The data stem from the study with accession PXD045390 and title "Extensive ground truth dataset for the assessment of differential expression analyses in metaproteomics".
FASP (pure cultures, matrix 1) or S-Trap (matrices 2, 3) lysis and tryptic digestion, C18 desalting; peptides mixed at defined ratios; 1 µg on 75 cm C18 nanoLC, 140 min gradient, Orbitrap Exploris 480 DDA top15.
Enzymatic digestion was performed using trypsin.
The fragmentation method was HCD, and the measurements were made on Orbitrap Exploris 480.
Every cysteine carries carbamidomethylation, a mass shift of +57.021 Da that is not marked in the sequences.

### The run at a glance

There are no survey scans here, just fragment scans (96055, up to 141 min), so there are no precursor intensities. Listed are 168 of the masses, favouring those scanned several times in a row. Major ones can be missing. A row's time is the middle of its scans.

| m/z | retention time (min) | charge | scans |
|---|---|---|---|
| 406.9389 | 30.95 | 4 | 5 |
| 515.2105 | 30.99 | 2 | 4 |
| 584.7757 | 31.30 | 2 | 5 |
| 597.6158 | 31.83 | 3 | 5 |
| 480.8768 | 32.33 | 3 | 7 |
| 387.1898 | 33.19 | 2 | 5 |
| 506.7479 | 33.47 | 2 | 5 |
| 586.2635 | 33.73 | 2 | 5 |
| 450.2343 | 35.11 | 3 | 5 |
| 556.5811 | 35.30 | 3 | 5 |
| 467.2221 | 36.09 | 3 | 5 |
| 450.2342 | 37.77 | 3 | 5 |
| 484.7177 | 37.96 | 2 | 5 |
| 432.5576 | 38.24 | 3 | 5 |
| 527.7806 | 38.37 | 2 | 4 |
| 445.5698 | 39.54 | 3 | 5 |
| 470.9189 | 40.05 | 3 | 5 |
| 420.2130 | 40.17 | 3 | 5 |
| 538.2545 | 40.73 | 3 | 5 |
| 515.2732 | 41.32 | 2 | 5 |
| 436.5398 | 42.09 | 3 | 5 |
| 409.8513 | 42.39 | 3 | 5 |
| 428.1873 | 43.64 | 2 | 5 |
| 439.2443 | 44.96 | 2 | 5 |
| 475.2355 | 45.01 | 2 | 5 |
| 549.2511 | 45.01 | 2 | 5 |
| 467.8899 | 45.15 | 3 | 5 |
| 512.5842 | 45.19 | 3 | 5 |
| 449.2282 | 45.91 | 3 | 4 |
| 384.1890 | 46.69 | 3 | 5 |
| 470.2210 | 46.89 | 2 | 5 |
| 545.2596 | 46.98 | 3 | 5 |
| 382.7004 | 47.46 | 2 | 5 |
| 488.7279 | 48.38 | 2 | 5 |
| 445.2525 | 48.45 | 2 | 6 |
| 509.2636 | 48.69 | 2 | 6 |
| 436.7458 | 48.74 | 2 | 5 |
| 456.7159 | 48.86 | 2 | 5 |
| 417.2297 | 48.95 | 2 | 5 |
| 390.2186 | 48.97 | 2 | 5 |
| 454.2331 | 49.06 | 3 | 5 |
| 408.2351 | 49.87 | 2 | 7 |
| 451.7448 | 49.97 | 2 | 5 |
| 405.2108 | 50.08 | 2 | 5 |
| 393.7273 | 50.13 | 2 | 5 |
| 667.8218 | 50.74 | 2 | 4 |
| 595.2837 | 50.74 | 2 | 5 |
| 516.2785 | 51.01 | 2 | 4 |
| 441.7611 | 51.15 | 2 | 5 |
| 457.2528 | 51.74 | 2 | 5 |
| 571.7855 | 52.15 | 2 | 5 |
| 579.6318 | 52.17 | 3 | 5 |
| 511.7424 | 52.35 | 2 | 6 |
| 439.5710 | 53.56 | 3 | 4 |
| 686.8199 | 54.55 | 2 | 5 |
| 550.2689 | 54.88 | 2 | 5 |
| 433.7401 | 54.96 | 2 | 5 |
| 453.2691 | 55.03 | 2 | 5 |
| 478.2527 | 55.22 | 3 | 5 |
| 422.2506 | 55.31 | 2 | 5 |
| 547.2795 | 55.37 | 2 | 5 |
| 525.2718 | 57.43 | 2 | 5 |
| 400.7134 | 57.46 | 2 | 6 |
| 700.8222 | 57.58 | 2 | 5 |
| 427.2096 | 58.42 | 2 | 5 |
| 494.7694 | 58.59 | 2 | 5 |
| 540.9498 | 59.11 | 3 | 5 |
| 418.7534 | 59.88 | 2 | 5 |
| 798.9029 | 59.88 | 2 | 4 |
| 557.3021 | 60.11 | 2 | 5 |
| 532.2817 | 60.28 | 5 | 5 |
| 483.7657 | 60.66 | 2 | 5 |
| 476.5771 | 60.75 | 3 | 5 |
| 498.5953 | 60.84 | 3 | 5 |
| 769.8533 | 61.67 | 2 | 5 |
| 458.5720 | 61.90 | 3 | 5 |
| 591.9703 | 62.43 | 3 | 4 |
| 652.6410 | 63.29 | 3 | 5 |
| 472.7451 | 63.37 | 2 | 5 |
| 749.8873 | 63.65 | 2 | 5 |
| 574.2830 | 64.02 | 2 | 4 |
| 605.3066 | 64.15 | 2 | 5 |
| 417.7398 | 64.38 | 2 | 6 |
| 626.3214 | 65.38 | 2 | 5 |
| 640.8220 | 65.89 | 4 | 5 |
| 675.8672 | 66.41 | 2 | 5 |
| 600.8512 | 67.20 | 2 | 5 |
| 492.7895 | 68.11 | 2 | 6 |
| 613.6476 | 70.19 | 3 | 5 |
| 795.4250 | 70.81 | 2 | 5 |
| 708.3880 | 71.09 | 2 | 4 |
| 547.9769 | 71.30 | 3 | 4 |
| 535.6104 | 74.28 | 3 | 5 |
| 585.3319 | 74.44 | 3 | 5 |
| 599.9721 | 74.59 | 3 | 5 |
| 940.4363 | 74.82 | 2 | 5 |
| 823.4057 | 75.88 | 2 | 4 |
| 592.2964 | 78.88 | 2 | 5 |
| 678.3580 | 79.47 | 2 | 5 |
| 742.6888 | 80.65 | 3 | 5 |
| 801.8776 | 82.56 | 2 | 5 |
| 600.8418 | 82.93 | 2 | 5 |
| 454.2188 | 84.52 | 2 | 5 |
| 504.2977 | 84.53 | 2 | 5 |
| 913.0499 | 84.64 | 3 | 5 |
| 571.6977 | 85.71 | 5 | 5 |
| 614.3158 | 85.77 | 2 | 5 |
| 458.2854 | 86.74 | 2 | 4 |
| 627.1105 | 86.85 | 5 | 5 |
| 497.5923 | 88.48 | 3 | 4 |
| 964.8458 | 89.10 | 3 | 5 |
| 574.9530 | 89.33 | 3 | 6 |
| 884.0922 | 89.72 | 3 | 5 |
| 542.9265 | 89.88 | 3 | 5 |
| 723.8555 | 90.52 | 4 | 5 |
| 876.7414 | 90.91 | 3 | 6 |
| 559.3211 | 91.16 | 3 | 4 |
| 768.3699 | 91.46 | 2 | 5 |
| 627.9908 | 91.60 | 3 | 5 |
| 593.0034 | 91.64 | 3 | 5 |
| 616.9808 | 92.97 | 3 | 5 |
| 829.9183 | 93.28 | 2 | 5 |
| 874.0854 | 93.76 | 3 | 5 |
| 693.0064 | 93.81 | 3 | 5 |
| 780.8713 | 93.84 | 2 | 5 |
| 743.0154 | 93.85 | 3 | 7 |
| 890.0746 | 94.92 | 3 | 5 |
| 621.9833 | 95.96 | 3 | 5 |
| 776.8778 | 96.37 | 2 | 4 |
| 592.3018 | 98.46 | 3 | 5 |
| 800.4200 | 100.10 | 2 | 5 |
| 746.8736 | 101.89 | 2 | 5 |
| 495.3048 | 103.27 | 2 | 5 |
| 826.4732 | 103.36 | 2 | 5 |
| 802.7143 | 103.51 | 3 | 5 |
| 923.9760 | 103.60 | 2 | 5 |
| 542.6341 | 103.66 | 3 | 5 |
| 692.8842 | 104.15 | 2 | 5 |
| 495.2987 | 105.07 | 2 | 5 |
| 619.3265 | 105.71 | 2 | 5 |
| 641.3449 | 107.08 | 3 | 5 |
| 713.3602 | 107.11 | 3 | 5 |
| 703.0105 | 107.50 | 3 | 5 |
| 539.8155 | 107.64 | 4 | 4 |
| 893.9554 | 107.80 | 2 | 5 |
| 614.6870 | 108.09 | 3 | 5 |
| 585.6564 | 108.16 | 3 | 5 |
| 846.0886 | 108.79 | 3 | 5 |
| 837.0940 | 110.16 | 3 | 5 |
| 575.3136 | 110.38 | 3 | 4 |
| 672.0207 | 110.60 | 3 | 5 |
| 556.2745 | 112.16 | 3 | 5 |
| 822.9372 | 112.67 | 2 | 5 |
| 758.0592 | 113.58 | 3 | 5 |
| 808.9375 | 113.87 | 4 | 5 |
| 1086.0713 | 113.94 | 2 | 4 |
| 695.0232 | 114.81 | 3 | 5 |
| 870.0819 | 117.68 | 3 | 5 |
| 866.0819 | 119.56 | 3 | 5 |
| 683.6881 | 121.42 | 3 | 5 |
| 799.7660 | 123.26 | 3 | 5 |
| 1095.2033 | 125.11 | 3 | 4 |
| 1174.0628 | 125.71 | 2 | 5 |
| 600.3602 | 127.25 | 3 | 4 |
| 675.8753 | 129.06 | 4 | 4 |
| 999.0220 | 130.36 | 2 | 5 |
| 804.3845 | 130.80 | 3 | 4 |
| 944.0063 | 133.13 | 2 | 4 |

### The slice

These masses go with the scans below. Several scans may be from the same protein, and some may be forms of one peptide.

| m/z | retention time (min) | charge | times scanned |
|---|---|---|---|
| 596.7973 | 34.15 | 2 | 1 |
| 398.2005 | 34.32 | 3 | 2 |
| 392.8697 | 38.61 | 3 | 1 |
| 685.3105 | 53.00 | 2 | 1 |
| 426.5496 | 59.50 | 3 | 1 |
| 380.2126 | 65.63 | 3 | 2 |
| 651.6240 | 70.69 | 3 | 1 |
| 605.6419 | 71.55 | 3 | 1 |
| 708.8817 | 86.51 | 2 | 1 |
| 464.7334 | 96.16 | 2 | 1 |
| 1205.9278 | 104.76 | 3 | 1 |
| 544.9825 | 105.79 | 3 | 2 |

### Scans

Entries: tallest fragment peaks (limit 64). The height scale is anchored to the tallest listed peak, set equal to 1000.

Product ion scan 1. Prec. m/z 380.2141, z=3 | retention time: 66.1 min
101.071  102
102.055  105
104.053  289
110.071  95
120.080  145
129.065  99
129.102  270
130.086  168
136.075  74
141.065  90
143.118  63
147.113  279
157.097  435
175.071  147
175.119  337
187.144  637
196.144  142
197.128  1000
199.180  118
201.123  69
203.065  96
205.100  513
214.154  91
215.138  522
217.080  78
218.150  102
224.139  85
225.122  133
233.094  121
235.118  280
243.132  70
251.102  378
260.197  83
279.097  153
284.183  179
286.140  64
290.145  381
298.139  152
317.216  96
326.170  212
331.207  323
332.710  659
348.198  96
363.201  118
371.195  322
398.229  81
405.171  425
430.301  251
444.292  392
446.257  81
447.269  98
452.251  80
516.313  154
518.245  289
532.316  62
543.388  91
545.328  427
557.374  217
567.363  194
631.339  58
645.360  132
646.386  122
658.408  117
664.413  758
Assigned peaks:
102.055 → a1
104.053 → immonium M
110.071 → immonium H
129.102 → y1-H2O
130.086 → y1-NH3
147.113 → y1
201.123 → y2-NH3
215.138 → a2
218.150 → y2
225.122 → b2-H2O
243.132 → b2
284.183 → y5++
317.216 → y3
326.170 → b3-H2O
332.710 → y6++
398.229 → y7++
430.301 → y4
447.269 → internal PHIV
567.363 → y5
664.413 → y6
Match: ELTMPHIVAK
Conf.: near certain

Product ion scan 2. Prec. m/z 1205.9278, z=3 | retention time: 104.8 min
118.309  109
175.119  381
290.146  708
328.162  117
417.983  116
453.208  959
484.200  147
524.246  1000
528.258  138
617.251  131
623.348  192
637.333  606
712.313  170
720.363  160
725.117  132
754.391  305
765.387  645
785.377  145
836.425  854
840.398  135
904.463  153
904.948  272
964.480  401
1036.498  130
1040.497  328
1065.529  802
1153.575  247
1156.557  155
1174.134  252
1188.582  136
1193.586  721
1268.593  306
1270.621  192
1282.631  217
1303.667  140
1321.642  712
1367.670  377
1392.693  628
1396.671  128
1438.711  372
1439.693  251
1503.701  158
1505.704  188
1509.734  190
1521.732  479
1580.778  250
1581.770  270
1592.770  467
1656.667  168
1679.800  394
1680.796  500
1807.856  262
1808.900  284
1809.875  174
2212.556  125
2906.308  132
Assigned peaks: nothing assigned
Match: not identified

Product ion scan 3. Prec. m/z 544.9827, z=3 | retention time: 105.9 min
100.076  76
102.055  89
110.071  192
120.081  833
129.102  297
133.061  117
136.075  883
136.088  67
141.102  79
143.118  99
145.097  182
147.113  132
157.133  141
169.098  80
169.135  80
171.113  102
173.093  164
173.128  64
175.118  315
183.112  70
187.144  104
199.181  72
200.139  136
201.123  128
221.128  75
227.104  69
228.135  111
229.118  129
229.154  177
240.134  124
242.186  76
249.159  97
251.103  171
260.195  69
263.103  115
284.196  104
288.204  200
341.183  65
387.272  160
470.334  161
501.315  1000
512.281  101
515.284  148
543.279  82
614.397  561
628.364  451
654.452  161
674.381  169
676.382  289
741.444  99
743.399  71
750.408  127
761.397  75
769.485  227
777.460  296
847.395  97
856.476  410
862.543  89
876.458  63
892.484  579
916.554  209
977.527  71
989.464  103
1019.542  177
Assigned peaks:
102.055 → immonium E
136.075 → immonium Y
143.118 → internal GL-CO
171.113 → internal GL
175.118 → y1
200.139 → internal LN-CO
201.123 → internal ID-CO
228.135 → internal LN
229.118 → internal ID
242.186 → b2
284.196 → internal GLI
288.204 → y2
387.272 → y3
501.315 → y4
515.284 → b5
614.397 → y5
628.364 → b6
741.444 → b7
777.460 → y6
856.476 → b8
892.484 → y7
1019.542 → b9
Match: LKESGLIDYLNVIR
Conf.: near certain

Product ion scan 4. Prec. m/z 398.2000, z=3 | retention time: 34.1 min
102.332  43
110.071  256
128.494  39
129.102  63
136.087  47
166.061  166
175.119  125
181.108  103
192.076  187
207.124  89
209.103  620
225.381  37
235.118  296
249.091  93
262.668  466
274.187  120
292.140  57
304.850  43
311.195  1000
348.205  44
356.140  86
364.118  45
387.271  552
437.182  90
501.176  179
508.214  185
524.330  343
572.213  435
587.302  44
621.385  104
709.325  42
Assigned peaks:
110.071 → immonium H
175.119 → y1
181.108 → a2
207.124 → internal PH-CO
209.103 → b2
235.118 → internal PH
249.091 → internal M(+15.99)T
262.668 → y4++
274.187 → y2
292.140 → b3-CH4SO
311.195 → y5++
348.205 → internal PHI
356.140 → b3
364.118 → internal M(+15.99)TD
387.271 → y3
501.176 → internal HM(+15.99)TD
508.214 → b5-CH4SO
524.330 → y4
572.213 → b5
621.385 → y5
Match: AHM(+15.99)TDPHIVR
Conf.: near certain

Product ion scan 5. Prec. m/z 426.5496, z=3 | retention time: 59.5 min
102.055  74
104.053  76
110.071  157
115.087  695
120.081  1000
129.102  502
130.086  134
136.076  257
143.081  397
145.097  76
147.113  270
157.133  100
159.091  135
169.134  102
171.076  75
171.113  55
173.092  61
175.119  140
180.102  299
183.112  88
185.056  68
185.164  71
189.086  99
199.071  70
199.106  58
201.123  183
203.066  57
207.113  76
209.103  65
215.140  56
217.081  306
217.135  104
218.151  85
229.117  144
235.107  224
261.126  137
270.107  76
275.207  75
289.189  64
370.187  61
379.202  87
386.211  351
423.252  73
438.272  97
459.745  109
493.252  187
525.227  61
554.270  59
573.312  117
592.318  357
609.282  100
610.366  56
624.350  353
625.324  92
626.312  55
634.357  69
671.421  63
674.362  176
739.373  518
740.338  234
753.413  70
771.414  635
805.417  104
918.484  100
Assigned peaks:
110.071 → immonium H
115.087 → a2
120.081 → immonium F
129.102 → y1-H2O
130.086 → y1-NH3
143.081 → b2
145.097 → y3++
147.113 → y1
171.113 → internal PT-CO
173.092 → internal AT
189.086 → internal TD-CO
199.071 → internal TD-H2O
199.106 → internal PT
201.123 → y2-NH3
209.103 → internal HA
217.081 → internal TD
218.151 → y2
289.189 → y3
386.211 → y7++
459.745 → y8++
554.270 → internal PTFHA
573.312 → y5
674.362 → y6
771.414 → y7
918.484 → y8
Match: AATDFPTFHAAK selected as M+1
Conf.: near certain

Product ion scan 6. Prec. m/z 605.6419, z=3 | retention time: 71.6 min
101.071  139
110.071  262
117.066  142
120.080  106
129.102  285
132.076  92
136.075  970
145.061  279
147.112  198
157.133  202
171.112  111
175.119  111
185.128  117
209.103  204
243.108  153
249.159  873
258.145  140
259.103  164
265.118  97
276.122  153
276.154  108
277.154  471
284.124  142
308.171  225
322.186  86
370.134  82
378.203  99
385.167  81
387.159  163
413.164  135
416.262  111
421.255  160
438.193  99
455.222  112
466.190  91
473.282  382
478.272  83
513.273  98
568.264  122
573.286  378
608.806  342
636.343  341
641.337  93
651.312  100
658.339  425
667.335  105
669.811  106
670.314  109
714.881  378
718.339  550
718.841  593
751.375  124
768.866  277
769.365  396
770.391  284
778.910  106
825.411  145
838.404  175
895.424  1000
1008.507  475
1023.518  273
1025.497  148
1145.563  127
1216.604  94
Assigned peaks:
101.071 → immonium Q
110.071 → immonium H
117.066 → a2
136.075 → immonium Y
145.061 → b2
157.133 → internal IA-CO
171.112 → internal VA
175.119 → y1
185.128 → internal IA
209.103 → internal AH
243.108 → internal NQ
258.145 → internal IGS
259.103 → b3
308.171 → internal VAH
322.186 → internal AHI
370.134 → b4-NH3
387.159 → b4
416.262 → y4
421.255 → internal LVAH
473.282 → y5
573.286 → y11++
608.806 → y12++
636.343 → y6
658.339 → y13++
714.881 → y14++
751.375 → y7
770.391 → y15-NH3++
778.910 → y15++
838.404 → y8
895.424 → y9
1008.507 → y10
1145.563 → y11
1216.604 → y12
Match: SGNQLVAHIGSDYGGIAR
Conf.: near certain

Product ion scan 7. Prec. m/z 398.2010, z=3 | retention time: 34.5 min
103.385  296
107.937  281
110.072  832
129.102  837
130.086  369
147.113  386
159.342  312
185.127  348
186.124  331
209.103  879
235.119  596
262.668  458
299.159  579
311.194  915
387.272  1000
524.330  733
The same precursor as scan 4 and at about the same time. Recurring here: that scan's b2, y3, y4, y4++ and y5++.
Assigned peaks:
110.072 → immonium H
209.103 → b2
235.119 → internal PH
262.668 → y4++
311.194 → y5++
387.272 → y3
524.330 → y4
Match: AHM(+15.99)TDPHIVR
Conf.: very likely

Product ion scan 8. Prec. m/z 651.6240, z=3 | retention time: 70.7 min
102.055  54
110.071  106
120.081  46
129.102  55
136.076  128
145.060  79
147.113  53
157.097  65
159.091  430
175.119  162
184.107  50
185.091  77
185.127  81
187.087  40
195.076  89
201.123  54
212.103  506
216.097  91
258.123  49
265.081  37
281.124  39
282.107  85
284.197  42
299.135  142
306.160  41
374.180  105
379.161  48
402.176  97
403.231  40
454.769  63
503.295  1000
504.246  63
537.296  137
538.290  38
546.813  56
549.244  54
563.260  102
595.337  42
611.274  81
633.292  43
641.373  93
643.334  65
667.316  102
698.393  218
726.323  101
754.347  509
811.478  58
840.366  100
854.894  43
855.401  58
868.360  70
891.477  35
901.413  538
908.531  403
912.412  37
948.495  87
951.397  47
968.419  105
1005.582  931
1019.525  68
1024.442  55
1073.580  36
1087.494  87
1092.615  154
Assigned peaks:
102.055 → a1
136.076 → immonium Y
175.119 → y1
403.231 → y3
563.260 → y4
611.274 → b5-H2O
726.323 → y5
840.366 → y6
854.894 → y14++
855.401 → y14++ isotope
868.360 → b7-H2O
912.412 → y15++
951.397 → y8-NH3
968.419 → y8
1024.442 → b9-H2O
Match: EDDIRPCVGANYCLDR
Conf.: very likely
Likely co-fragmented peptide: SGAWFSYNSQR, 2+, precursor 651.80. Ions: b2 145.060, b3 216.097, b4 402.176, b5 549.244, y5 667.316, y6 754.347, y7 901.413, y8 1087.494

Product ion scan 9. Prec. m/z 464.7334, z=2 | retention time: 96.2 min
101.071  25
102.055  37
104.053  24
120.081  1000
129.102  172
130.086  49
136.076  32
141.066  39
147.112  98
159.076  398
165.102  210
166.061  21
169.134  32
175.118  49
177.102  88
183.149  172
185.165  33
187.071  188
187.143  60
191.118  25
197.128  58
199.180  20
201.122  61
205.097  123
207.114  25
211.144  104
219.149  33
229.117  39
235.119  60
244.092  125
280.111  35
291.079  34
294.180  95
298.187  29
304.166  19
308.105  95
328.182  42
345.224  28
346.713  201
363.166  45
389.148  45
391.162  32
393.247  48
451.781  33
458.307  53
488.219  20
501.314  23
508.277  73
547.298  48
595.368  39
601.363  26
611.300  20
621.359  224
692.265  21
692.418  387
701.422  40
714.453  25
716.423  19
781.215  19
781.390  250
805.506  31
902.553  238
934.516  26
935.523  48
Assigned peaks:
120.081 → immonium F
129.102 → y1-H2O
130.086 → y1-NH3
147.112 → y1
280.111 → a2
294.180 → y2
308.105 → b2
389.148 → internal CLD
393.247 → y3
488.219 → internal CLDV
508.277 → y4
621.359 → y5
781.390 → y6
Match: FCLDVFK
Conf.: near certain
Likely co-fragmented peptide: DAGFVPIPHIVAR, 3+, precursor 464.60. Ions: y1 175.118, b2 187.071, b3 244.092, y3 345.224, b4 391.162, y4 458.307, y5 595.368, y6 692.418, y7 805.506, y8 902.553

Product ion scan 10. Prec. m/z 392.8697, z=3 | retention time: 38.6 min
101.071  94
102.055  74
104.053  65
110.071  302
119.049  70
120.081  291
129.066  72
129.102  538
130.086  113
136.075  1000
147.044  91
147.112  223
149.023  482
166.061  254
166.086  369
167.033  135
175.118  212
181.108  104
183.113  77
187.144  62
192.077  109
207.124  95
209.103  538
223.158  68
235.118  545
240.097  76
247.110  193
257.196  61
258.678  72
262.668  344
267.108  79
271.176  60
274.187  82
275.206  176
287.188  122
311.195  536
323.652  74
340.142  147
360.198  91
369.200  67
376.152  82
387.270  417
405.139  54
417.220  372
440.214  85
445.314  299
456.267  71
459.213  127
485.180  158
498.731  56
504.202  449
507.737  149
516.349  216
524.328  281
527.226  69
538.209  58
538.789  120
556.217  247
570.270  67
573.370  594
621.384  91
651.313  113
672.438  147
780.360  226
Relative to scan 4, the neutral mass is about 15.99 Da lighter. The peaks in common include that scan's b2, y1, y2, y3, y4, y4++, y5 and y5++. Moved by the same mass: scan 4's b3 to 340.142, b5 to 556.217.
Assigned peaks:
104.053 → immonium M
110.071 → immonium H
175.118 → y1
181.108 → a2
209.103 → b2
262.668 → y4++
274.187 → y2
311.195 → y5++
340.142 → b3
360.198 → y6-NH3++
387.270 → y3
485.180 → internal HMTD
524.328 → y4
538.209 → b5-H2O
556.217 → b5
621.384 → y5
Match: AHMTDPHIVR
Conf.: near certain
Likely co-fragmented peptide: VM(+15.99)EQVGAGIKK, 3+, precursor 392.55. Ions: y1 147.112, b2 247.110, y2 275.206, b3 376.152, y4 445.314, y5 516.349, y6 573.370, y7 672.438

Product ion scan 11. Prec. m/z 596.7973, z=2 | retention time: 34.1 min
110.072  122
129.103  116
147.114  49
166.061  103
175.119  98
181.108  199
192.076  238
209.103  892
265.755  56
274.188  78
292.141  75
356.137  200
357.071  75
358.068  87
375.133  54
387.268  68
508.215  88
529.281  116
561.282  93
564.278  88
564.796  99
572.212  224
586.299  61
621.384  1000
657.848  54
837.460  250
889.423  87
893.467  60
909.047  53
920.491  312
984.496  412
Same neutral mass as scan 4, at another charge and at about the same time. The peaks in common include that scan's b2, b3, b5, y1, y2, y3 and y5.
Assigned peaks:
110.072 → immonium H
175.119 → y1
181.108 → a2
209.103 → b2
274.188 → y2
292.141 → b3-CH4SO
356.137 → b3
387.268 → y3
508.215 → b5-CH4SO
529.281 → y9-CH4SO++
561.282 → y9++
564.796 → precursor-CH4SO++
572.212 → b5
621.384 → y5
837.460 → y7
920.491 → y8-CH4SO
984.496 → y8
Match: AHM(+15.99)TDPHIVR
Conf.: near certain

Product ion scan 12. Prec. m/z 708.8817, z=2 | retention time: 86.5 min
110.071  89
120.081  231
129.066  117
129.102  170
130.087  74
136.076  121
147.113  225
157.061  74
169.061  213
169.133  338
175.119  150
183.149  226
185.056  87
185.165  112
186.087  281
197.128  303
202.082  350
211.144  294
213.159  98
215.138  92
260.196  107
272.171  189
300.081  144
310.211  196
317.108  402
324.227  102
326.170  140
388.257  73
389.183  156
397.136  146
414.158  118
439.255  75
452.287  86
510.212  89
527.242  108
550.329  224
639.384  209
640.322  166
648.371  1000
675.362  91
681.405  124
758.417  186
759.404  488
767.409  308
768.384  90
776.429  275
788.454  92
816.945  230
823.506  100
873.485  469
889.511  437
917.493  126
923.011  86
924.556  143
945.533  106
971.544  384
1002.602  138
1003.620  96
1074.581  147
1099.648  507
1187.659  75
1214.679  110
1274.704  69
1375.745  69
Assigned peaks:
129.102 → y1-H2O
130.087 → y1-NH3
136.076 → immonium Y
147.113 → y1
183.149 → internal PL-CO
185.056 → b2-NH3
202.082 → b2
211.144 → internal PL
260.196 → y2
300.081 → b3-NH3
317.108 → b3
324.227 → internal PLL
326.170 → internal DPL
388.257 → y3
389.183 → internal QPY
397.136 → b4-NH3
414.158 → b4
439.255 → internal DPLL
452.287 → internal PLLQ
510.212 → b5-NH3
527.242 → b5
550.329 → y9++
640.322 → b6
648.371 → y5
759.404 → y6-NH3
768.384 → b7
776.429 → y6
889.511 → y7
1002.602 → y8
1099.648 → y9
1214.679 → y10
Match: SNDPLLQPYQLK selected as M+1
Conf.: near certain

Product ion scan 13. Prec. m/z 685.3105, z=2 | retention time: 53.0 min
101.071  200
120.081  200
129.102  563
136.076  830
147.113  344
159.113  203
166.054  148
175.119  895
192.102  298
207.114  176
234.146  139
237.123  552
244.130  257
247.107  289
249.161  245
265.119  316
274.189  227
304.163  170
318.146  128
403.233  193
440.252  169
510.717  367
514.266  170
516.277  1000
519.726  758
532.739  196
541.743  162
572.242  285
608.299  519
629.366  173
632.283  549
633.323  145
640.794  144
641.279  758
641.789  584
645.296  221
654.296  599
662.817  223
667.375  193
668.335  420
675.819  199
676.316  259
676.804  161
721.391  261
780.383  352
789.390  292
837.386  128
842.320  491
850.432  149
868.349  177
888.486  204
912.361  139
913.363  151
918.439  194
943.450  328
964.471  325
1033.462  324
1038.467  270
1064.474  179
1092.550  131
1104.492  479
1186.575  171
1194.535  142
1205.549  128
Assigned peaks:
129.102 → y1-H2O
136.076 → immonium Y
147.113 → y1
237.123 → a2
247.107 → b2-H2O
265.119 → b2
318.146 → b3-H2O
516.277 → y6
629.366 → y7
789.390 → y8
918.439 → y9
1033.462 → y10
1104.492 → y11
1205.549 → y12
Match: YTADECLPGGTGK selected as M+1
Conf.: near certain

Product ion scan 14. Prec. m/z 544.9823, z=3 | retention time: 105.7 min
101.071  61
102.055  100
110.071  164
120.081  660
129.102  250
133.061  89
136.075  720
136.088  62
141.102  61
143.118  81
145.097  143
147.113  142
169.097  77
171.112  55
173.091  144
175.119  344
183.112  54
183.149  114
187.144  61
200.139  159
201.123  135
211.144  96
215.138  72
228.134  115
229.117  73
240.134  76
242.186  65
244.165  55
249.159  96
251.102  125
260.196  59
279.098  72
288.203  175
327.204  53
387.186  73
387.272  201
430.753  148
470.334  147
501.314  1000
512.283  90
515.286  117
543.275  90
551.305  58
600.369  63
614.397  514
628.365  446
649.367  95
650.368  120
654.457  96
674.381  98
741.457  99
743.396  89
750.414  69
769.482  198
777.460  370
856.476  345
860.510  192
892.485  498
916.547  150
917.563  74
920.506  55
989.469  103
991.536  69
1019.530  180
The same precursor as scan 3 and at about the same time. Shared peaks include scan 3's b9, y1, y2, y3, y4, y5, y6 and y7.
Assigned peaks:
102.055 → immonium E
136.075 → immonium Y
143.118 → internal GL-CO
171.112 → internal GL
175.119 → y1
200.139 → internal LN-CO
201.123 → internal ID-CO
228.134 → internal LN
229.117 → internal ID
242.186 → b2
251.102 → internal DY-CO
279.098 → internal DY
288.203 → y2
327.204 → internal LNV
387.186 → internal ESGL
387.272 → y3
501.314 → y4
515.286 → b5
600.369 → a6
614.397 → y5
628.365 → b6
777.460 → y6
856.476 → b8
892.485 → y7
1019.530 → b9
Match: LKESGLIDYLNVIR
Conf.: near certain
Likely co-fragmented peptide: ATFDALPILK, 2+, precursor 544.82. Ions: y1 147.113, b2 173.091, y2 260.196, y4 470.334, y6 654.457, y7 769.482, y8 916.547

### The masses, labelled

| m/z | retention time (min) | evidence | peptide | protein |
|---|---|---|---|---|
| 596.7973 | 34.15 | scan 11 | AHM(+15.99)TDPHIVR | Flavoprotein oxidoreductase (Q1M3U6) |
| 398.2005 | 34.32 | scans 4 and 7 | AHM(+15.99)TDPHIVR | Flavoprotein oxidoreductase (Q1M3U6) |
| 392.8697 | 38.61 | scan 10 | AHMTDPHIVR | Flavoprotein oxidoreductase (Q1M3U6) |
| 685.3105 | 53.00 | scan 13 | YTADECLPGGTGK selected as M+1 | Flavoprotein oxidoreductase (Q1M3U6) |
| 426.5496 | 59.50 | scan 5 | AATDFPTFHAAK selected as M+1 | Flavoprotein oxidoreductase (Q1M3U6) |
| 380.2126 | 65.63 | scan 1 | ELTMPHIVAK | Flavoprotein oxidoreductase (Q1M3U6) |
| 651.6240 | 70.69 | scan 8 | EDDIRPCVGANYCLDR | Flavoprotein oxidoreductase (Q1M3U6) |
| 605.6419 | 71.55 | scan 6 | SGNQLVAHIGSDYGGIAR | Flavoprotein oxidoreductase (Q1M3U6) |
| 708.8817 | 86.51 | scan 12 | SNDPLLQPYQLK selected as M+1 | Flavoprotein oxidoreductase (Q1M3U6) |
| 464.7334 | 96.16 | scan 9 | FCLDVFK | Flavoprotein oxidoreductase (Q1M3U6) |
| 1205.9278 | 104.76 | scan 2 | unassigned | - |
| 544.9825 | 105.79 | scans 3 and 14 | LKESGLIDYLNVIR | Flavoprotein oxidoreductase (Q1M3U6) |

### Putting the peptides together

- Scans 1, 3, 4, 5, 6, 7, 8, 9, 10, 11, 12, 13 and 14: 9 peptides of Flavoprotein oxidoreductase (pRL120519, Q1M3U6, Rhizobium johnstonii). These scans cover residues 2-13, 199-205, 221-233, 243-256, 288-299, 323-332, 339-354, 372-381 and 579-596 of its 678 residues.